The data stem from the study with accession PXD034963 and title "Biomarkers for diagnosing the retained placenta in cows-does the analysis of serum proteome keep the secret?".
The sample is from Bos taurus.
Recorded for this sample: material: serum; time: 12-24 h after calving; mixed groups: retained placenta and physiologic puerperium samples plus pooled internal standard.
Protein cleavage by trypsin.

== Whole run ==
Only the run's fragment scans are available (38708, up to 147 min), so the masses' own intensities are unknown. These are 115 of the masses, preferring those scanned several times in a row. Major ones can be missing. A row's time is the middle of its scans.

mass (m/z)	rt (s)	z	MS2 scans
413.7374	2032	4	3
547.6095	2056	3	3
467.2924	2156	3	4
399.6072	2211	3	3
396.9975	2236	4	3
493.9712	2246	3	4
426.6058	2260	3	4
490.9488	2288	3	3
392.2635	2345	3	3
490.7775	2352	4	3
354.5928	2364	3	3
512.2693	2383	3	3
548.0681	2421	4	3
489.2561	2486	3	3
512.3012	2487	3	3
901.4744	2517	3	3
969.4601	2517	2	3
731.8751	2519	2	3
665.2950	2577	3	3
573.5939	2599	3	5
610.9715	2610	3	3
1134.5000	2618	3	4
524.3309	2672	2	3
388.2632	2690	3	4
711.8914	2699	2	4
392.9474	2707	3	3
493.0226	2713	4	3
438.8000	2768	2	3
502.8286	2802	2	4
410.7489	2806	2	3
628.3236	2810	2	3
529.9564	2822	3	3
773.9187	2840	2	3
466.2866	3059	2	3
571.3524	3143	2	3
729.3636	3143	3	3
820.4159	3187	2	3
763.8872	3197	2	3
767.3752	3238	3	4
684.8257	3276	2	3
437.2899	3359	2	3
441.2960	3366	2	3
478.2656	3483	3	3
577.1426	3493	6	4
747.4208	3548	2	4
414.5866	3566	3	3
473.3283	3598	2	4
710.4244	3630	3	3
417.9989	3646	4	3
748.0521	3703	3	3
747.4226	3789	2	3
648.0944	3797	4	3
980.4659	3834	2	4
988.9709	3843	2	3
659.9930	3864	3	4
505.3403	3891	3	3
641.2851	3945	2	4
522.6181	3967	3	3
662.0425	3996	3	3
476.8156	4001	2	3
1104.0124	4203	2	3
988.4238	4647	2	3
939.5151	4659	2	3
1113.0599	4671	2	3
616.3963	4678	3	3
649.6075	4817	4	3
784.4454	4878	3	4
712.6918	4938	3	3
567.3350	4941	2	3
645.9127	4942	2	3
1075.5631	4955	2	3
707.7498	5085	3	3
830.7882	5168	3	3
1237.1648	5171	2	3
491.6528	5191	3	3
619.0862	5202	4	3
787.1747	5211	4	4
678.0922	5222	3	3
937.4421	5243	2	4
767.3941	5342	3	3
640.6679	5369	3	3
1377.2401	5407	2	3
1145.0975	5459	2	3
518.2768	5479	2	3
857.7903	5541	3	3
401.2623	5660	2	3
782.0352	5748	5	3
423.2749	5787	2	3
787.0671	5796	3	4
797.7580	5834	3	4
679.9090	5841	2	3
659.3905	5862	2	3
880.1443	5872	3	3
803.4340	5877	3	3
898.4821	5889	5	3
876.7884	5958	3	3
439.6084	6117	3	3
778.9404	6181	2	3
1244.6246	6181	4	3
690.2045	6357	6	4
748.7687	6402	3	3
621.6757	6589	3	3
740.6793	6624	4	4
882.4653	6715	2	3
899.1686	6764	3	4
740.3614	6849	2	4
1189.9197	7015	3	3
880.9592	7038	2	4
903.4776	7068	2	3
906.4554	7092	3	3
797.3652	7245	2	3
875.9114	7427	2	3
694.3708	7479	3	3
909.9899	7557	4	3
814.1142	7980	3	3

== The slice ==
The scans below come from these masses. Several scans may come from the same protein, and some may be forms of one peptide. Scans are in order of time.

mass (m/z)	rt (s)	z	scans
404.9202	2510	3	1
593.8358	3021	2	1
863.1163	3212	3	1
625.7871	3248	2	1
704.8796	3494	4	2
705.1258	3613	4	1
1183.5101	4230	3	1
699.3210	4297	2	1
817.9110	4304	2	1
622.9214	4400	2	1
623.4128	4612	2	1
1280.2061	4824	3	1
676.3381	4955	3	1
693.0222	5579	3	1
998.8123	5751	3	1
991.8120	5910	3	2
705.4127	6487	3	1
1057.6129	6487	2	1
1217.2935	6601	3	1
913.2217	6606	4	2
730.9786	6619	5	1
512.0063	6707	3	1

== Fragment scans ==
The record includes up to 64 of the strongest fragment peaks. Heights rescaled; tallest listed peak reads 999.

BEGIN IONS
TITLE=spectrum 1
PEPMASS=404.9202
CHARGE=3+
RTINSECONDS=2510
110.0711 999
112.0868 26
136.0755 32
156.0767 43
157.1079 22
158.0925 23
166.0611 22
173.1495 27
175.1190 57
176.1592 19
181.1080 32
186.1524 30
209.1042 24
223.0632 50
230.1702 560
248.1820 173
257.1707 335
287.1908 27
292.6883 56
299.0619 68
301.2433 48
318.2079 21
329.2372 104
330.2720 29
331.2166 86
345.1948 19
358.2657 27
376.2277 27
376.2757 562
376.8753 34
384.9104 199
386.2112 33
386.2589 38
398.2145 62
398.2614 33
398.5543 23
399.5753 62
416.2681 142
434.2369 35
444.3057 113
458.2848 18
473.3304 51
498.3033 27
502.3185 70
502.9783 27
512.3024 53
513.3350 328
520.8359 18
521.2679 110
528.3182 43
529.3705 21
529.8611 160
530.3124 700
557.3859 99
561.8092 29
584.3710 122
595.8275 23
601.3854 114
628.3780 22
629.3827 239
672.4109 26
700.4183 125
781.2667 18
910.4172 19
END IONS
Labelled peaks: 110.07 immonium H, 181.11 int. AH-CO, 209.10 int. AH, 230.17 intact tag, 257.17 y_2++, 292.69 y_3++, 301.24 a_1, 329.24 b_1, 358.27 y_1-H2O, 376.28 y_1, 398.26 b_2-H2O, 416.27 b_2, 502.32 a_3, 512.30 b_3-H2O, 513.34 y_2, 530.31 b_3, 584.37 y_3, 601.39 a_4, 629.38 b_4, 700.42 b_5
Plausible peptides:
1) [TMT6plex]-VSNVAHK[TMT6plex] [high]
Source protein: Thyroxine-binding globulin (SERPINA7, Q9TT36)

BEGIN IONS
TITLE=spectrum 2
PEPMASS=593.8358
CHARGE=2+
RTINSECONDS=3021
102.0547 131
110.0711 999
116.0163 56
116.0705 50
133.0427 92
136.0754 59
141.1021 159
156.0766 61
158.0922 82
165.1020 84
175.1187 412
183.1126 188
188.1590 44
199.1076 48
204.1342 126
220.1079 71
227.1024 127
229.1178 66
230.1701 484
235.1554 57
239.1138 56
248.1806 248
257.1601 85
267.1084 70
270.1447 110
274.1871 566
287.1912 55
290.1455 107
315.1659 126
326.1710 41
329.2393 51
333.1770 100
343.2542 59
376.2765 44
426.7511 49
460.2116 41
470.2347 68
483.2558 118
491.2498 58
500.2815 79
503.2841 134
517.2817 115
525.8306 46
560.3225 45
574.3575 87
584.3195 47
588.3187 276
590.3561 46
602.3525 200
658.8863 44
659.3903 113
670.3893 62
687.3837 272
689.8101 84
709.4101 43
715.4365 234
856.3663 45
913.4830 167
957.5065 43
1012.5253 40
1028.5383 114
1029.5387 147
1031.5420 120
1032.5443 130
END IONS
Labelled peaks: 102.05 immonium E, 158.09 y_1-NH3, 175.12 y_1, 230.17 intact tag, 257.16 y_2-NH3, 274.19 y_2, 287.19 b_1, 326.17 int. VPE, 483.26 y_4-NH3, 500.28 y_4, 517.28 b_3, 560.32 a_4, 588.32 b_4, 659.39 a_5, 670.39 y_6, 687.38 b_5, 913.48 b_7
Plausible peptides:
1) [TMT6plex]-GTEAVPEVR [high]
Source protein: Thyroxine-binding globulin (SERPINA7, Q9TT36)

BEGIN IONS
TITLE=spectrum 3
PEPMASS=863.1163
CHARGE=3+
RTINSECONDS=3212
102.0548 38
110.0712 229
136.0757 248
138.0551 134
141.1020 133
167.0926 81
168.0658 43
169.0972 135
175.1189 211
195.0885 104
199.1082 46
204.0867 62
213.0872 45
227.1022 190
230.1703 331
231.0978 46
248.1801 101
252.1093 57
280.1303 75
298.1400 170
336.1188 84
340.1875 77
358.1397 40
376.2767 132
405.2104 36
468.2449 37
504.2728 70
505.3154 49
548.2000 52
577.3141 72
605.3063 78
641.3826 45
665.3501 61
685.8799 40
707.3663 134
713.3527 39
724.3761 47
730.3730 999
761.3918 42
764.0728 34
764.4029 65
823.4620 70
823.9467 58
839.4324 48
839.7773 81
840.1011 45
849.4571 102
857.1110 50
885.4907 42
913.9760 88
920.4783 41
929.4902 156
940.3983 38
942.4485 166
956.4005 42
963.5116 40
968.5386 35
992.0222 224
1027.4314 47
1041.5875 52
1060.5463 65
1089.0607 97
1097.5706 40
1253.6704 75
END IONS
Labelled peaks: 102.05 immonium E, 110.07 immonium H, 141.10 a_2, 167.09 int. GH-CO, 169.10 b_2, 175.12 y_1, 195.09 int. GH, 199.11 int. PE-CO, 213.09 int. PD, 227.10 int. PE, 230.17 intact tag, 231.10 int. TE, 252.11 int. GHG, 280.13 b_3-H2O, 298.14 b_3, 340.19 int. PEL, 405.21 y_3, 468.24 b_5, 504.27 y_4, 605.31 b_6, 641.38 int. AK[TMT6plex]PD, 685.88 y_10++, 713.35 y_6-NH3, 730.37 y_6, 761.39 b_8, 764.07 y_20+++, 764.40 y_20+++ isotope, 823.46 b_15++, 839.43 y_22+++, 849.46 y_14++, 857.11 precursor-H2O+++, 913.98 y_15++, 920.48 b_17-H2O++, 929.49 b_17++, 942.45 y_8, 963.51 y_16++, 992.02 y_17++, 1060.55 y_18++, 1089.06 y_19++
Plausible peptides:
1) APELGHGVEGGNVAK[TMT6plex]PDPEVTER [high]
Source protein: Hemopexin (HPX, Q3SZV7)

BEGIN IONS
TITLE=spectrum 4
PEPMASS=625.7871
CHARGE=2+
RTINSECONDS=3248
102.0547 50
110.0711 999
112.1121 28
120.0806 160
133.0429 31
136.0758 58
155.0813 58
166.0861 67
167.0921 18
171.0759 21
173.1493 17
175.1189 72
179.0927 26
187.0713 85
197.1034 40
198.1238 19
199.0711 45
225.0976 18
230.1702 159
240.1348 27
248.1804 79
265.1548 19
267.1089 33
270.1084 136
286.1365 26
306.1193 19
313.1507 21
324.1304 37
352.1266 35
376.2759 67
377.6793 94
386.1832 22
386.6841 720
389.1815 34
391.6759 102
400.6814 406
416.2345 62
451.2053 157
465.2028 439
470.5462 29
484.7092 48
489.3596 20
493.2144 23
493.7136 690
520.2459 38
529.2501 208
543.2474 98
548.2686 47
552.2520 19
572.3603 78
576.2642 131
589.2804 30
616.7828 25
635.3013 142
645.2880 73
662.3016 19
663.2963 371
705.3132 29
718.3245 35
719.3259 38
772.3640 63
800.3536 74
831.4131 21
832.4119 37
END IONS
Labelled peaks: 102.05 immonium E, 110.07 immonium H, 120.08 immonium F, 133.04 immonium C(cam), 166.09 y_1, 187.07 int. EG, 197.10 int. SH-CO, 225.10 int. SH, 230.17 intact tag, 265.15 y_2, 267.11 int. HE, 306.12 int. HEG-H2O, 324.13 int. HEG, 391.68 b_5-H2O++, 400.68 b_5++, 416.23 b_2, 465.20 b_6++, 484.71 b_7-H2O++, 493.71 b_7++, 543.25 b_8++, 548.27 a_3, 576.26 b_3, 616.78 precursor-H2O++, 635.30 a_4, 645.29 b_4-H2O, 663.30 b_4, 772.36 a_5, 800.35 b_5
Plausible peptides:
1) [TMT6plex]-GEC[Carbamidomethyl]SHEGVF [high]
Source protein: Hemopexin (HPX, Q3SZV7)

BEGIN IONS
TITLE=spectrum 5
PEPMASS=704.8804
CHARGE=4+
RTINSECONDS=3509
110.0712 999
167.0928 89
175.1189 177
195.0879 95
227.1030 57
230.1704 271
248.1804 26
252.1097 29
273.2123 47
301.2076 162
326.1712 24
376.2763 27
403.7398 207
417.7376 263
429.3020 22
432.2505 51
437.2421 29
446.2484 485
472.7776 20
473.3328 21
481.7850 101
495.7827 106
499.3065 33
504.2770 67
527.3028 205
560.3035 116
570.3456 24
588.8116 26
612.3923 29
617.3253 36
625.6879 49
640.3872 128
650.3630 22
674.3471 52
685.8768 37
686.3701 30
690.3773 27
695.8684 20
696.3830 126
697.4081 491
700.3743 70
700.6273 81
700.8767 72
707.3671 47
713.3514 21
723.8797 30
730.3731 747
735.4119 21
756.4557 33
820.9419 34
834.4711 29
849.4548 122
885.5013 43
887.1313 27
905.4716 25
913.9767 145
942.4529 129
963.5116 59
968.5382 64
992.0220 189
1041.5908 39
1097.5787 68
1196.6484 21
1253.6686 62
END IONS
Against scan 3, this peptide measures about 229.17 Da heavier. Shared peaks include that scan's y_4, y_6, y_8, y_10++, y_14++, y_15++, y_16++ and y_17++. Shifted by that mass: that scan's b_3 to 527.30, b_5 to 697.41, b_6 to 834.47.
Labelled peaks: 110.07 immonium H, 167.09 int. GH-CO, 175.12 y_1, 195.09 int. GH, 227.10 int. PE, 230.17 intact tag, 252.11 int. GHG, 273.21 a_1, 301.21 b_1, 326.17 int. PEV, 417.74 b_6++, 429.30 int. AK[TMT6plex], 437.24 b_7-H2O++, 446.25 b_7++, 495.78 b_8++, 499.31 a_3, 504.28 y_4, 527.30 b_3, 560.30 b_9++, 570.35 int. K[TMT6plex]PD, 588.81 b_10++, 612.39 a_4, 617.33 b_11++, 625.69 b_15+++, 640.39 b_4, 650.36 y_9++, 674.35 b_12++, 685.88 y_10++, 696.38 b_17+++, 697.41 b_5, 700.37 precursor-H2O++++, 700.63 precursor-NH3++++, 700.88 precursor-NH3++++ isotope, 707.37 y_18+++, 713.35 y_6-NH3, 723.88 b_13++, 730.37 y_6, 735.41 y_11++, 820.94 y_13++, 834.47 b_6, 849.45 y_14++, 905.47 y_15-NH3++, 913.98 y_15++, 942.45 y_8, 963.51 y_16++, 992.02 y_17++
Plausible peptides:
1) [TMT6plex]-APELGHGVEGGNVAK[TMT6plex]PDPEVTER [high]
Source protein: Hemopexin (HPX, Q3SZV7)

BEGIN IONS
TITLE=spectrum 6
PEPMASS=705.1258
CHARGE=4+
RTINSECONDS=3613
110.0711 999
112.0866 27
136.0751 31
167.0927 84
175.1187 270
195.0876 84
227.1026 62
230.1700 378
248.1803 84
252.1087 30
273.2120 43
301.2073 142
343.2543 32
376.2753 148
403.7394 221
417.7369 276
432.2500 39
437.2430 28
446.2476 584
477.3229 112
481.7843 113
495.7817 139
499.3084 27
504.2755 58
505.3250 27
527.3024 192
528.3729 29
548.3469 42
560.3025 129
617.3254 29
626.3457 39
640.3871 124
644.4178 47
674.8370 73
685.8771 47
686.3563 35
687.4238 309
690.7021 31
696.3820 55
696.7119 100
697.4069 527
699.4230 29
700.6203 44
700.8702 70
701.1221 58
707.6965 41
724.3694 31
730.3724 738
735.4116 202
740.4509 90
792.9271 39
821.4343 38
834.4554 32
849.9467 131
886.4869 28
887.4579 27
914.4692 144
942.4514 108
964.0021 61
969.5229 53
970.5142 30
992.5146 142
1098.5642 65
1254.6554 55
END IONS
Relative to scan 5, this peptide measures about 0.98 Da heavier. Recurring here: that scan's b_9++, b_11++, y_1, y_4, y_6, y_8, y_10++ and y_11++. Shifted by that mass, divided by the ion's charge: that scan's b_12++ to 674.84, b_13++ to 724.37, b_17+++ to 696.71, y_13++ to 821.43, y_14++ to 849.95.
Labelled peaks: 110.07 immonium H, 112.09 immonium R-NH3, 167.09 int. GH-CO, 175.12 y_1, 195.09 int. GH, 227.10 int. PE, 230.17 intact tag, 252.11 int. GHG, 273.21 a_1, 301.21 b_1, 417.74 b_6++, 437.24 b_7-H2O++, 446.25 b_7++, 495.78 b_8++, 499.31 a_3, 504.28 y_4, 527.30 b_3, 528.37 int. VAK[TMT6plex], 560.30 b_9++, 617.33 b_11++, 640.39 b_4, 674.84 b_12++, 685.88 y_10++, 696.71 b_17+++, 697.41 b_5, 700.62 precursor-H2O++++, 700.87 precursor-NH3++++, 701.12 precursor-NH3++++ isotope, 707.70 y_18+++, 724.37 b_13++, 730.37 y_6, 735.41 y_11++, 792.93 y_12++, 821.43 y_13++, 849.95 y_14++, 914.47 y_15++, 942.45 y_8, 964.00 y_16++, 992.51 y_17++
Plausible peptides:
1) [TMT6plex]-APELGHGVEGGN[Deamidated]VAK[TMT6plex]PDPEVTER [high]
Source protein: Hemopexin (HPX, Q3SZV7)

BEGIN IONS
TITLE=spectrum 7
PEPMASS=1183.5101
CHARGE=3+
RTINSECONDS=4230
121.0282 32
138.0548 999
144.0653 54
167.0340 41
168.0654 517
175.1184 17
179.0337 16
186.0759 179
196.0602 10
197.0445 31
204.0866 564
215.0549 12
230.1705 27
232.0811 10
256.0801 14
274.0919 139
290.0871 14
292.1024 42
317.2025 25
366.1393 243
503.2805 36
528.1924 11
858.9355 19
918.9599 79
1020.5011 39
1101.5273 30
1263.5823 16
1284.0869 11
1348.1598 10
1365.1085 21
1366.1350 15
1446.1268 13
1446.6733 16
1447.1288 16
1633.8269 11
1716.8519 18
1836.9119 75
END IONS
Labelled peaks: 138.05 HexNAc fragment oxonium, 144.07 HexNAc fragment oxonium, 168.07 HexNAc-2H2O oxonium, 175.12 y_1, 186.08 HexNAc-H2O oxonium, 204.09 HexNAc oxonium, 230.17 intact tag, 274.09 NeuAc-H2O oxonium, 292.10 NeuAc oxonium, 317.20 b_1, 366.14 HexHexNAc oxonium, 503.28 b_2, 528.19 Hex2HexNAc oxonium, 918.96 Y1++, 1020.50 Y2++, 1101.53 b_8, 1263.58 Y5++, 1633.83 Y0, 1836.91 Y1
Plausible peptides:
1) [TMT6plex]-SWPAVGN[Glycan:HexNAc4Hex5NeuAc1]C[Carbamidomethyl]SSAIR with an M+1 precursor [fairly high]
Source protein: Hemopexin (HPX, Q3SZV7)

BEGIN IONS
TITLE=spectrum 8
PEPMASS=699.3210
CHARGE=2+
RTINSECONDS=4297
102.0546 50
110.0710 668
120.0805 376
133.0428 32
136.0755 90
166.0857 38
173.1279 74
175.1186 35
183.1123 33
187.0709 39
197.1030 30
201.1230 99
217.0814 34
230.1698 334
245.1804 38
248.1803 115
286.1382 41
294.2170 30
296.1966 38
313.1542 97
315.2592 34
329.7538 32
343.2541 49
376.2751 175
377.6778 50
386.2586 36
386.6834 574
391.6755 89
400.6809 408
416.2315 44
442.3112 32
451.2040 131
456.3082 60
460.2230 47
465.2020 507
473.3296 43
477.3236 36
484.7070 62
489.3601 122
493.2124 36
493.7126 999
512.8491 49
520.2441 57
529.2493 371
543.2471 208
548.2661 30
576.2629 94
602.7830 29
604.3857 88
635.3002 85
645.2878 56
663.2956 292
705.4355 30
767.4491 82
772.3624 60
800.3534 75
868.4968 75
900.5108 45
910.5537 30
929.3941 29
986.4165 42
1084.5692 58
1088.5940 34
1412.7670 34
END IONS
Relative to scan 4, this peptide measures about 147.07 Da heavier. Recurring here: that scan's b_3, b_4, b_5, b_5++, b_6++, b_7++, b_8++ and y_1.
Labelled peaks: 102.05 immonium E, 110.07 immonium H, 120.08 immonium F, 133.04 immonium C(cam), 166.09 y_1, 187.07 int. EG, 230.17 intact tag, 286.14 int. EGV, 313.15 y_2, 391.68 b_5-H2O++, 400.68 b_5++, 416.23 b_2, 465.20 b_6++, 484.71 b_7-H2O++, 493.71 b_7++, 543.25 b_8++, 548.27 a_3, 576.26 b_3, 635.30 a_4, 645.29 b_4-H2O, 663.30 b_4, 772.36 a_5, 800.35 b_5, 929.39 b_6, 986.42 b_7
Plausible peptides:
1) [TMT6plex]-GEC[Carbamidomethyl]SHEGVFF [high]
Source protein: Hemopexin (HPX, Q3SZV7)

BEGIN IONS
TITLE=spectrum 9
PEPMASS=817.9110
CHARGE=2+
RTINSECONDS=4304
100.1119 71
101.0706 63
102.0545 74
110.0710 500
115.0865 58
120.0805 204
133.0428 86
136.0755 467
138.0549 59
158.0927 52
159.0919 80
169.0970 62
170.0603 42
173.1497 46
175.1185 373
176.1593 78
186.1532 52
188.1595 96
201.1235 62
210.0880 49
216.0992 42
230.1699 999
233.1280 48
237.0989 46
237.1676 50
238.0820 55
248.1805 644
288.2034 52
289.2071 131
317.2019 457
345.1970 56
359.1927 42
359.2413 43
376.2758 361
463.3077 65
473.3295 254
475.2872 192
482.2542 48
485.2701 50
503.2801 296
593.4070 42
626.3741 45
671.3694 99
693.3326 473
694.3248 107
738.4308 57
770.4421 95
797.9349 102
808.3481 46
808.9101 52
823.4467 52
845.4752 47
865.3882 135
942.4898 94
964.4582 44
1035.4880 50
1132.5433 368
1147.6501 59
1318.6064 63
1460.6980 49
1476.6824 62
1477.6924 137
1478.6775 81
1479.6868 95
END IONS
Labelled peaks: 133.04 immonium C(cam), 158.09 y_1-NH3, 159.09 immonium W, 175.12 y_1, 230.17 intact tag, 288.20 y_2, 289.21 a_1, 317.20 b_1, 359.19 int. SSAI, 359.24 y_3, 475.29 a_2, 485.27 b_2-H2O, 503.28 b_2, 671.37 b_4, 693.33 y_6, 770.44 b_5, 808.35 y_7, 808.91 precursor-H2O++, 865.39 y_8, 942.49 b_7, 964.46 y_9, 1035.49 y_10, 1132.54 y_11, 1318.61 y_12, 1460.70 b_12
Plausible peptides:
1) [TMT6plex]-SWPAVGN[Deamidated]C[Carbamidomethyl]SSAIR [high]
Source protein: Hemopexin (HPX, Q3SZV7)

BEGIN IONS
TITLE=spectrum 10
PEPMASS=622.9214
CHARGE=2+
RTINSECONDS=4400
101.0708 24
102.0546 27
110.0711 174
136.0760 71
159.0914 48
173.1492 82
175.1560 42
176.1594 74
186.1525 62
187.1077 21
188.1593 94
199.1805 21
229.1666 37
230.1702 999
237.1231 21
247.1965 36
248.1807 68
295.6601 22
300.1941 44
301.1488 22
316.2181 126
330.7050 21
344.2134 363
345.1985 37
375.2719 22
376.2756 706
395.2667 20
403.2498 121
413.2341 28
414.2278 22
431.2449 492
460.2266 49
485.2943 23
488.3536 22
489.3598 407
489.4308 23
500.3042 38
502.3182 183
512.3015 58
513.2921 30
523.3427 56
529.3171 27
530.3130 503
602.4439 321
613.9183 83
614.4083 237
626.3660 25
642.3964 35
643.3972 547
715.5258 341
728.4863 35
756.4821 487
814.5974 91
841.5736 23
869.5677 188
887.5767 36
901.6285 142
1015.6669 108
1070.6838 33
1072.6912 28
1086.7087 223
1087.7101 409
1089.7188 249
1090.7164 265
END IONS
Labelled peaks: 187.11 int. SV, 230.17 intact tag, 300.19 int. SVL, 316.22 a_1, 344.21 b_1, 376.28 y_1, 403.25 a_2, 413.23 b_2-H2O, 431.24 b_2, 489.36 y_2, 502.32 a_3, 512.30 b_3-H2O, 513.29 b_3-NH3, 530.31 b_3, 602.44 y_3, 613.92 precursor-H2O++, 614.41 precursor-NH3++, 626.37 b_4-NH3, 643.40 b_4, 715.53 y_4, 728.49 a_5, 756.48 b_5, 814.60 y_5, 841.57 a_6, 869.57 b_6, 901.63 y_6
Plausible peptides:
1) [TMT6plex]-NSVLLIK[TMT6plex] [high]
Source protein: Hemopexin (HPX, Q3SZV7)

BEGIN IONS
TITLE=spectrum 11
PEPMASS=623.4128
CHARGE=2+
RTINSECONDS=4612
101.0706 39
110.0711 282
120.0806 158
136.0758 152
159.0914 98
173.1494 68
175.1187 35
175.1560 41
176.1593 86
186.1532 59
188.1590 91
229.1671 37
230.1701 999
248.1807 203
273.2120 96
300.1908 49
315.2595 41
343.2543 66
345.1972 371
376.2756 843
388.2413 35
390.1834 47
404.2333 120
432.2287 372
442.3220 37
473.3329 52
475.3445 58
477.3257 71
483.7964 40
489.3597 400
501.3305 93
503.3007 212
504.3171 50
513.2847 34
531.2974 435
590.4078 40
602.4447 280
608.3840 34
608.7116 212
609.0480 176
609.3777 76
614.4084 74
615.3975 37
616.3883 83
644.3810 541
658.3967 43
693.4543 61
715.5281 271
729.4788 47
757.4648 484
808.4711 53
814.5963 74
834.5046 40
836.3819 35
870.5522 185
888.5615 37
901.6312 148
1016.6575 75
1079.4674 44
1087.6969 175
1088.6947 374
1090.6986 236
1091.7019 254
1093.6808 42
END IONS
Compared with scan 10, this peptide measures about 0.98 Da heavier. Shared peaks include scan 10's y_1, y_2, y_3, y_4, y_5 and y_6. Moved by the same mass: that scan's b_1 to 345.20, b_2 to 432.23, b_3 to 531.30, b_4 to 644.38, b_5 to 757.46.
Labelled peaks: 230.17 intact tag, 300.19 int. SVL, 345.20 b_1, 376.28 y_1, 404.23 a_2, 432.23 b_2, 489.36 y_2, 503.30 a_3, 513.28 b_3-H2O, 531.30 b_3, 602.44 y_3, 614.41 precursor-H2O++, 616.39 a_4, 644.38 b_4, 715.53 y_4, 757.46 b_5, 814.60 y_5, 870.55 b_6, 901.63 y_6
Plausible peptides:
1) [TMT6plex]-N[Deamidated]SVLLIK[TMT6plex] [high]
Source protein: Hemopexin (HPX, Q3SZV7)

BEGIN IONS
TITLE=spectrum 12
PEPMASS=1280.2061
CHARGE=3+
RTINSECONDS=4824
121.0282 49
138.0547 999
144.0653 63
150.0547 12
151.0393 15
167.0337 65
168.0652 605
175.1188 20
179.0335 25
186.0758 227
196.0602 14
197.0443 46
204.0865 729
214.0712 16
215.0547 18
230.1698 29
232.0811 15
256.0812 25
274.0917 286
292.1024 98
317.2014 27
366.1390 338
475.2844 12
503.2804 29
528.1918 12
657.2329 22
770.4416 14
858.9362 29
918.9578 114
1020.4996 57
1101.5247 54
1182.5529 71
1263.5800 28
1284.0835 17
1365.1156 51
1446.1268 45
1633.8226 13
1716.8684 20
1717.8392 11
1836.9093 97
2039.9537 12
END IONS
Labelled peaks: 138.05 HexNAc fragment oxonium, 144.07 HexNAc fragment oxonium, 168.07 HexNAc-2H2O oxonium, 175.12 y_1, 186.08 HexNAc-H2O oxonium, 204.09 HexNAc oxonium, 230.17 intact tag, 274.09 NeuAc-H2O oxonium, 292.10 NeuAc oxonium, 317.20 b_1, 366.14 HexHexNAc oxonium, 475.28 a_2, 503.28 b_2, 528.19 Hex2HexNAc oxonium, 657.23 HexHexNAcNeuAc oxonium, 770.44 b_5, 918.96 Y1++, 1020.50 Y2++, 1101.52 b_8, 1182.55 Y4++, 1263.58 Y5++, 1633.82 Y0, 1836.91 Y1
Plausible peptides:
1) [TMT6plex]-SWPAVGN[Glycan:HexNAc4Hex5NeuAc2]C[Carbamidomethyl]SSAIR [fairly high]
Source protein: Hemopexin (HPX, Q3SZV7)

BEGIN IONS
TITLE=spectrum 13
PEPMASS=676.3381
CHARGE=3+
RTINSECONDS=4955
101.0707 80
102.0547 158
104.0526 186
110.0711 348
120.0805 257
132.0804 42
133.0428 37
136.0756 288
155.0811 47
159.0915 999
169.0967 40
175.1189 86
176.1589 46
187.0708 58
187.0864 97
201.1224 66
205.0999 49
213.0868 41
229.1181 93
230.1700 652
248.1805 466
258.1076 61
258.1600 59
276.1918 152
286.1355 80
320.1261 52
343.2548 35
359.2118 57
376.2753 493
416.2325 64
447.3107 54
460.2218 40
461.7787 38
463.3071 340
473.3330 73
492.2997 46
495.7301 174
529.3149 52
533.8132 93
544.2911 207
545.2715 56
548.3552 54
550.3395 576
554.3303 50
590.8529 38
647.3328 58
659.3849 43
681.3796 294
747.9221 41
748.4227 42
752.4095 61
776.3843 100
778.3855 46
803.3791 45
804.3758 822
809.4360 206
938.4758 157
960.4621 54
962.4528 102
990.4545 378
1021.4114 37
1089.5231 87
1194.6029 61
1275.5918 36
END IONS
Labelled peaks: 101.07 immonium Q, 102.05 immonium E, 104.05 immonium M, 159.09 immonium W, 187.07 int. EG, 201.12 int. VE-CO, 229.12 int. VE, 230.17 intact tag, 258.11 int. EGA, 359.21 b_1, 376.28 y_1, 416.23 b_2, 463.31 y_2, 544.29 b_3, 550.34 y_3, 681.38 y_4, 752.41 y_5, 776.38 a_5, 804.38 b_5, 809.44 y_6, 938.48 y_7, 962.45 a_6, 990.45 b_6, 1089.52 b_7, 1275.59 b_9
Plausible peptides:
1) [TMT6plex]-EGQMEWVEGAMSSK[TMT6plex] [high]
Source protein: Thyroxine-binding globulin (SERPINA7, Q9TT36)

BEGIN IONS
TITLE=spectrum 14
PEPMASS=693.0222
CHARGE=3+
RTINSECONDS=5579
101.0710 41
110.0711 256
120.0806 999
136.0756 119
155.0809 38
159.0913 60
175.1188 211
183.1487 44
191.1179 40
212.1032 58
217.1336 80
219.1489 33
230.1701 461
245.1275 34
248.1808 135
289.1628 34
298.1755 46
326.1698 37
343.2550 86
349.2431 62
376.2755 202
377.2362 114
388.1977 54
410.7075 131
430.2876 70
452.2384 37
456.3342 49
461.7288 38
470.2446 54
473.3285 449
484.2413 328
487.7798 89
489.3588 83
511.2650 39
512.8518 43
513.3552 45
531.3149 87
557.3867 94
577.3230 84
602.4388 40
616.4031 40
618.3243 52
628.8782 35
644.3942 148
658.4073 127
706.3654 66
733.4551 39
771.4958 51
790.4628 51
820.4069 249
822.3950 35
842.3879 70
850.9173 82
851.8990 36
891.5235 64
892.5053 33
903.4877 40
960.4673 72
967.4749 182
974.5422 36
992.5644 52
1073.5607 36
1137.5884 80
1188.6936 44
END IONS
Labelled peaks: none made
Plausible peptides: none found

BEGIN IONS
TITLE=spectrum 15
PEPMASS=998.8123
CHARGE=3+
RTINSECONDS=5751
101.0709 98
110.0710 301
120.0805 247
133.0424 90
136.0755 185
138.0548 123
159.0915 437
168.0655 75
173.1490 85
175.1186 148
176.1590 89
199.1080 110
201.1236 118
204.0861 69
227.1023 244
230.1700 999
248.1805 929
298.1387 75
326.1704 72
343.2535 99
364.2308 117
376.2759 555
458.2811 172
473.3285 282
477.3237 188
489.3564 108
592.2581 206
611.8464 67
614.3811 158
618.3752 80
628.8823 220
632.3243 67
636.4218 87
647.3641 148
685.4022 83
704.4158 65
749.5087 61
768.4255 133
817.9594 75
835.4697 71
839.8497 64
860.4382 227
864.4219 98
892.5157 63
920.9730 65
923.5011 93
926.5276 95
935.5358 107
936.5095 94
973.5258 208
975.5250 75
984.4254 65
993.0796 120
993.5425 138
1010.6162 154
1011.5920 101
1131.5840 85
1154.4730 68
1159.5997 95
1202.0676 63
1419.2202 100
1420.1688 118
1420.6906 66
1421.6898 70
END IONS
Labelled peaks: 110.07 immonium H, 120.08 immonium F, 133.04 immonium C(cam), 159.09 immonium W, 230.17 intact tag, 376.28 y_1, 489.36 y_2, 592.26 b_3, 636.42 y_3, 749.51 y_4, 920.97 y_14++, 1154.47 b_8, 1202.07 y_19++
Plausible peptides:
1) [TMT6plex]-C[Carbamidomethyl]SDGWGFDATTLDEHGNMLFLK[TMT6plex] with a sodium ion in place of a proton (+21.982 Da) (unlocalised) [low]
Source protein: Hemopexin (HPX, Q3SZV7), if the peptide is right

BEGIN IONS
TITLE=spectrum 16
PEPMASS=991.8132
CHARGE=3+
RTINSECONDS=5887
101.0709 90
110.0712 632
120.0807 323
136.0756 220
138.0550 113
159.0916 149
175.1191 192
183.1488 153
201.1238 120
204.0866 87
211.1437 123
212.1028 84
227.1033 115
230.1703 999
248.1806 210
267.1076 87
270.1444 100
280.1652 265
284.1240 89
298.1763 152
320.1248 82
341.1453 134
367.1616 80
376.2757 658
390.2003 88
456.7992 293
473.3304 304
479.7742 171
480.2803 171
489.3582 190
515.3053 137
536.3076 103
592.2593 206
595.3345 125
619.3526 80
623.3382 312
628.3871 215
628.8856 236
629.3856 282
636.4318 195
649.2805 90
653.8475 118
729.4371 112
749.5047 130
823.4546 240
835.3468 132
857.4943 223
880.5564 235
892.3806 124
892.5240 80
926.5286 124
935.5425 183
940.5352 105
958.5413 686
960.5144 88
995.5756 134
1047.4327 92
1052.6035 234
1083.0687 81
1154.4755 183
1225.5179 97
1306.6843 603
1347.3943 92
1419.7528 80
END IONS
Labelled peaks: 110.07 immonium H, 120.08 immonium F, 159.09 immonium W, 230.17 intact tag, 320.12 int. GFD, 376.28 y_1, 390.20 b_1, 489.36 y_2, 592.26 b_3, 595.33 y_8++, 636.43 y_3, 649.28 b_4, 749.50 y_4, 835.35 b_5, 880.56 y_5, 892.38 b_6, 995.58 y_6, 1047.43 b_17++, 1052.60 y_7, 1154.48 b_8, 1225.52 b_9
Plausible peptides:
1) [TMT6plex]-C[Carbamidomethyl]SDGWGFDATTLDEHGN[Deamidated]MLFLK[TMT6plex] [high]
Source protein: Hemopexin (HPX, Q3SZV7)

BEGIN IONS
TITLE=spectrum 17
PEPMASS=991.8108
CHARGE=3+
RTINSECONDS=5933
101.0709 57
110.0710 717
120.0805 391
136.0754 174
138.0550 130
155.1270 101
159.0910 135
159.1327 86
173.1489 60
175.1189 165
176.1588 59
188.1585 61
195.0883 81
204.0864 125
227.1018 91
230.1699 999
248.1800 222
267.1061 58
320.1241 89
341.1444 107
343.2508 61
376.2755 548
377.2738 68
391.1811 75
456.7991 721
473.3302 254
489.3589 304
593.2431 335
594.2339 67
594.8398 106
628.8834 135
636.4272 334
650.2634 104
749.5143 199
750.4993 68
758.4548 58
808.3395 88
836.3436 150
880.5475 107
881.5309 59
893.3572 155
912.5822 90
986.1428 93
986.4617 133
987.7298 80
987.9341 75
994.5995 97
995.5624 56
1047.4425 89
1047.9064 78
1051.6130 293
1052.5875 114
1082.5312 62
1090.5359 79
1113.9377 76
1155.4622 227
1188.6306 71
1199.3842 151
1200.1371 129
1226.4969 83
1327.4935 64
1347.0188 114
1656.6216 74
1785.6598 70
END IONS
Labelled peaks: none made
Plausible peptides: unidentified

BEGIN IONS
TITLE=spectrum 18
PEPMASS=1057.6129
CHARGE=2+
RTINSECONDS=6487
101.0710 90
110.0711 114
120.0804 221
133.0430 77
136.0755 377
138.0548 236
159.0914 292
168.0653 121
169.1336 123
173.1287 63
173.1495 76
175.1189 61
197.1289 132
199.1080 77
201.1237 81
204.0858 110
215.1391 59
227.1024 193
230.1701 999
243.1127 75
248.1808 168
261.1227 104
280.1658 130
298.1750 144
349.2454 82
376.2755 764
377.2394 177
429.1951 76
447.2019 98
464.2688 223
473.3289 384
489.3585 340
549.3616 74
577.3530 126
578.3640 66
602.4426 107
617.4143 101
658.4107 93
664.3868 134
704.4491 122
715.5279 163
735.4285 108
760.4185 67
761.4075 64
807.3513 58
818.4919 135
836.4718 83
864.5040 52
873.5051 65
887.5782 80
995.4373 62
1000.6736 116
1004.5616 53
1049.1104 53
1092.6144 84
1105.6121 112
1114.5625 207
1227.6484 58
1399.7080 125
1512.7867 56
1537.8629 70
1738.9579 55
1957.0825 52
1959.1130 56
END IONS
Labelled peaks: 120.08 immonium F, 136.08 immonium Y, 173.13 int. SI-CO, 201.12 int. SI, 230.17 intact tag, 349.25 a_1, 376.28 y_1, 377.24 b_1, 464.27 b_2, 489.36 y_2, 549.36 a_3, 577.35 b_3, 602.44 y_3, 664.39 b_4, 715.53 y_4, 735.43 b_5, 760.42 y_12-H2O++, 836.47 b_6, 887.58 y_6, 1000.67 y_7, 1049.11 precursor-NH3++, 1114.56 b_8, 1227.65 b_9, 1399.71 b_11, 1512.79 b_12, 1537.86 y_12, 1738.96 b_14
Plausible peptides:
1) [TMT6plex]-FSISATYDLGDILLK[TMT6plex] [high]
Source protein: Thyroxine-binding globulin (SERPINA7, Q9TT36)

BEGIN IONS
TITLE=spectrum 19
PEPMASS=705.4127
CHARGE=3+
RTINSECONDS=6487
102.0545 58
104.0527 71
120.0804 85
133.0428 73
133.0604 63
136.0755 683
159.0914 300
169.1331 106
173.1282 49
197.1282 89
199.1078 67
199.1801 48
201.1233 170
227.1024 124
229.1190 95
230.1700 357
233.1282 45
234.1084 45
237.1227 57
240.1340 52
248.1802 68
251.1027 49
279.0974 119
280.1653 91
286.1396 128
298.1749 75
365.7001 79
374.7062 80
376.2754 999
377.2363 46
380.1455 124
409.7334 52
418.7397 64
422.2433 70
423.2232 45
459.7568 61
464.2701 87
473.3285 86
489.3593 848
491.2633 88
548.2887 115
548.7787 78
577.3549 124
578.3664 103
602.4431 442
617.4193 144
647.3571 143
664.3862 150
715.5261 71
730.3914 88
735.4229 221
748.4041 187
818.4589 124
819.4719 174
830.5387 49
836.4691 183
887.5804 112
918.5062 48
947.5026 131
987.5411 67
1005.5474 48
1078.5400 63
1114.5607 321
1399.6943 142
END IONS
The same neutral mass as scan 18, in a different charge state and at about the same time. Recurring here: scan 18's b_6, b_8, b_11, y_1, y_2, y_3, y_4 and y_6.
Labelled peaks: 120.08 immonium F, 136.08 immonium Y, 173.13 int. SI-CO, 201.12 int. SI, 229.12 int. DL, 230.17 intact tag, 251.10 int. YD-CO, 279.10 int. YD, 286.14 int. DLG, 376.28 y_1, 377.24 b_1, 380.15 int. TYD, 464.27 b_2, 489.36 y_2, 577.35 b_3, 602.44 y_3, 664.39 b_4, 715.53 y_4, 735.42 b_5, 818.46 b_6-H2O, 836.47 b_6, 887.58 y_6, 1114.56 b_8, 1399.69 b_11
Plausible peptides:
1) [TMT6plex]-FSISATYDLGDILLK[TMT6plex] [high]
Source protein: Thyroxine-binding globulin (SERPINA7, Q9TT36)

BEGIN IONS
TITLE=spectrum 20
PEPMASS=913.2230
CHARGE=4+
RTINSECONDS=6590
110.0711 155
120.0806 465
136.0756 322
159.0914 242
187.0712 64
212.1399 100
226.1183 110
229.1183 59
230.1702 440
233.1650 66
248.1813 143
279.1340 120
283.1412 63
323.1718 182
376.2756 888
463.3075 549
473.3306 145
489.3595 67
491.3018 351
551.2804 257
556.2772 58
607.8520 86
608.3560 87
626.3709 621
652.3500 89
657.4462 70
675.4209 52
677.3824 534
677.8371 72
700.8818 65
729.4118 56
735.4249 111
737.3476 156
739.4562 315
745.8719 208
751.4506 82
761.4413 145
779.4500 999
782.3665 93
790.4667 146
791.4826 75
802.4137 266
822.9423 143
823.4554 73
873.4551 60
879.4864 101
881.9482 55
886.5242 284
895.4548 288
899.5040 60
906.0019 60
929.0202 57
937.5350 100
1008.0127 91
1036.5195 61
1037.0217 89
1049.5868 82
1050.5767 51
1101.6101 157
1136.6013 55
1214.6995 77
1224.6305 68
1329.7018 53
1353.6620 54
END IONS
Labelled peaks: 110.07 immonium H, 120.08 immonium F, 159.09 immonium W, 230.17 intact tag, 283.14 int. PQG, 376.28 y_1, 491.30 y_2, 556.28 b_7++, 677.38 y_3, 745.87 b_10++, 790.47 y_4, 802.41 b_11++, 873.46 y_14-H2O++, 895.45 b_12++, 937.54 y_5, 1008.01 b_14++, 1036.52 b_15++, 1037.02 b_15++ isotope, 1224.63 b_8
Plausible peptides:
1) [TMT6plex]-DGWHSWLIEHLWPQGPSTVDAAFLWDK[TMT6plex] [high]
Source protein: a variant or close relative of Hemopexin (HPX, Q3SZV7)

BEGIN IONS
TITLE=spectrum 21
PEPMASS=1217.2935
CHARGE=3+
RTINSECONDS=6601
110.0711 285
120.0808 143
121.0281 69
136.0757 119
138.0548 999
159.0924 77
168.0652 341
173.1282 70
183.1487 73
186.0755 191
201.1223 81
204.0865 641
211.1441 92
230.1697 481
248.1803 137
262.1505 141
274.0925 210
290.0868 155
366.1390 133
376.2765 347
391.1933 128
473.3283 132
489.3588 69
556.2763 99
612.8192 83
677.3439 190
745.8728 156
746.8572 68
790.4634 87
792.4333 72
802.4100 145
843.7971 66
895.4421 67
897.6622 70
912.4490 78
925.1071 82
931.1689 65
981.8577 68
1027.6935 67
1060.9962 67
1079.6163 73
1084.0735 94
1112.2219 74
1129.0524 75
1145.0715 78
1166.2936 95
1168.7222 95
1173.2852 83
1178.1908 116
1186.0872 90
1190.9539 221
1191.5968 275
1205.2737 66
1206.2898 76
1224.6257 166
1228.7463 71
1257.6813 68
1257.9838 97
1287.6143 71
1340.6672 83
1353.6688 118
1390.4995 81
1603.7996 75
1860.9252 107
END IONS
Same neutral mass as scan 20, at another charge and at about the same time. The peaks in common include that scan's b_7++, b_8, b_10++, b_11++, b_12++, y_1 and y_4.
Labelled peaks: 110.07 immonium H, 120.08 immonium F, 159.09 immonium W, 230.17 intact tag, 376.28 y_1, 556.28 b_7++, 612.82 b_8++, 677.34 b_9++, 745.87 b_10++, 790.46 y_4, 802.41 b_11++, 895.44 b_12++, 1079.62 y_7, 1224.63 b_8, 1353.67 b_9, 1603.80 b_11, 1860.93 y_15
Plausible peptides:
1) [TMT6plex]-DGWHSWLIEHLWPQGPSTVDAAFLWDK[TMT6plex] [fairly high]
Source protein: a variant or close relative of Hemopexin (HPX, Q3SZV7)

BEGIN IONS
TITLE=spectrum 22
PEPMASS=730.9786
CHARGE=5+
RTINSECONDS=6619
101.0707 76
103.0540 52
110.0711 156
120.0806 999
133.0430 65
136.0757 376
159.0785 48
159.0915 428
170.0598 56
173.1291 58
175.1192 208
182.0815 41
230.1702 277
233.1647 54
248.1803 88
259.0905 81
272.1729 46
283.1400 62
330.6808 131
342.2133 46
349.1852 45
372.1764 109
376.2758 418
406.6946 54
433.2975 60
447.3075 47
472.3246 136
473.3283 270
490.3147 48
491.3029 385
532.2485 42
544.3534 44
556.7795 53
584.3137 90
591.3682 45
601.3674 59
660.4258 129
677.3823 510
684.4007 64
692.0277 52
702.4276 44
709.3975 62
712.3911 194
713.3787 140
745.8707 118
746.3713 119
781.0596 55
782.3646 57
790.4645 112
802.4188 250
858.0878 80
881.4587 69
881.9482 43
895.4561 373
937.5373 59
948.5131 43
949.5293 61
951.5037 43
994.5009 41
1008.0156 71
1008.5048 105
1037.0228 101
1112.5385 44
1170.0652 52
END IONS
Labelled peaks: 101.07 immonium Q, 110.07 immonium H, 120.08 immonium F, 159.09 immonium W, 230.17 intact tag, 283.14 int. PQG, 330.68 y_3-NH3++, 376.28 y_1, 406.69 b_5++, 491.30 y_2, 677.38 y_3, 745.87 b_10++, 746.37 b_10++ isotope, 790.46 y_4, 802.42 b_11++, 895.46 b_12++, 937.54 y_5, 1008.02 b_14++, 1170.07 b_18-H2O++
Plausible peptides:
1) [TMT6plex]-DGWHSWLIEHLWPQGPSTVDAAFLWDK[TMT6plex] with an M+1 precursor [fairly high]
2) [TMT6plex]-DGWHSWLIEHLWPQ[Deamidated]GPSTVDAAFLWDK[TMT6plex] [very low]
The 1 Da shift has two readings: isotope or deamidation.
Source protein: a variant or close relative of Hemopexin (HPX, Q3SZV7)

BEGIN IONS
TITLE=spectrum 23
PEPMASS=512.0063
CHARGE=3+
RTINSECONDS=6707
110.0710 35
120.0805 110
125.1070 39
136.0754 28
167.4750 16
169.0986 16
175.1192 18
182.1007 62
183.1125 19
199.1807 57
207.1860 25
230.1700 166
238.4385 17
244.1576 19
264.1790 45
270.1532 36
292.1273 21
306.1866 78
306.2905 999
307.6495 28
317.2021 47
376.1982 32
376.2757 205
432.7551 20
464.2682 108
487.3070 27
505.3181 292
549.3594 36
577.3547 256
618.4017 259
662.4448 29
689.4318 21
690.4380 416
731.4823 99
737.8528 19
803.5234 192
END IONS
Labelled peaks: 120.08 immonium F, 230.17 intact tag, 244.16 y_2-H2O++, 317.20 b_1, 376.28 y_1, 464.27 b_2, 487.31 y_2-H2O, 505.32 y_2, 549.36 a_3, 577.35 b_3, 618.40 y_3, 662.44 a_4, 690.44 b_4, 731.48 y_4, 803.52 b_5
Plausible peptides:
1) [TMT6plex]-SFLLLILEK[TMT6plex] [high]
Source protein: Thyroxine-binding globulin (SERPINA7, Q9TT36)

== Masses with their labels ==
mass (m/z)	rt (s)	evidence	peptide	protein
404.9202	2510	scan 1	[TMT6plex]-VSNVAHK[TMT6plex]	SERPINA7
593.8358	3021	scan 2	[TMT6plex]-GTEAVPEVR	SERPINA7
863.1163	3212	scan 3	APELGHGVEGGNVAK[TMT6plex]PDPEVTER	HPX
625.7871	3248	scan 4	[TMT6plex]-GEC[Carbamidomethyl]SHEGVF	HPX
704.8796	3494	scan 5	[TMT6plex]-APELGHGVEGGNVAK[TMT6plex]PDPEVTER	HPX
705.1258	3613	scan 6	[TMT6plex]-APELGHGVEGGN[Deamidated]VAK[TMT6plex]PDPEVTER	HPX
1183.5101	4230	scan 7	[TMT6plex]-SWPAVGN[Glycan:HexNAc4Hex5NeuAc1]C[Carbamidomethyl]SSAIR with an M+1 precursor	HPX
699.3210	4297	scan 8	[TMT6plex]-GEC[Carbamidomethyl]SHEGVFF	HPX
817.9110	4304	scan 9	[TMT6plex]-SWPAVGN[Deamidated]C[Carbamidomethyl]SSAIR	HPX
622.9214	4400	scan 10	[TMT6plex]-NSVLLIK[TMT6plex]	HPX
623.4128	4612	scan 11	[TMT6plex]-N[Deamidated]SVLLIK[TMT6plex]	HPX
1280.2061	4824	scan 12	[TMT6plex]-SWPAVGN[Glycan:HexNAc4Hex5NeuAc2]C[Carbamidomethyl]SSAIR	HPX
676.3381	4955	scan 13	[TMT6plex]-EGQMEWVEGAMSSK[TMT6plex]	SERPINA7
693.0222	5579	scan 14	unlabelled	-
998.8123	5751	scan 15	[TMT6plex]-C[Carbamidomethyl]SDGWGFDATTLDEHGNMLFLK[TMT6plex] + a sodium ion in place of a proton (+21.982 Da) (site open) (only a guess)	HPX, if the peptide is right
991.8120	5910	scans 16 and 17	[TMT6plex]-C[Carbamidomethyl]SDGWGFDATTLDEHGN[Deamidated]MLFLK[TMT6plex]	HPX
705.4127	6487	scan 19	[TMT6plex]-FSISATYDLGDILLK[TMT6plex]	SERPINA7
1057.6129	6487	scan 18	[TMT6plex]-FSISATYDLGDILLK[TMT6plex]	SERPINA7
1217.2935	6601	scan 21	[TMT6plex]-DGWHSWLIEHLWPQGPSTVDAAFLWDK[TMT6plex]	a variant or close relative of HPX
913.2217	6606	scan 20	[TMT6plex]-DGWHSWLIEHLWPQGPSTVDAAFLWDK[TMT6plex]	a variant or close relative of HPX
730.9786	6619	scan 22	[TMT6plex]-DGWHSWLIEHLWPQGPSTVDAAFLWDK[TMT6plex] with an M+1 precursor	a variant or close relative of HPX
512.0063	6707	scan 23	[TMT6plex]-SFLLLILEK[TMT6plex]	SERPINA7

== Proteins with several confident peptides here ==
- Scans 1, 2, 13, 18, 19 and 23: 5 peptides of Thyroxine-binding globulin (SERPINA7, Q9TT36). These scans cover residues 272-285, 306-320, 344-350, 359-367 and 386-394 of its 411 residues.
- Scans 3, 4, 5, 6, 7, 8, 9, 10, 11, 12, 16, 20, 21 and 22: 7 peptides of Hemopexin (HPX, Q3SZV7) or of its close relatives. Scan 15 may belong here too.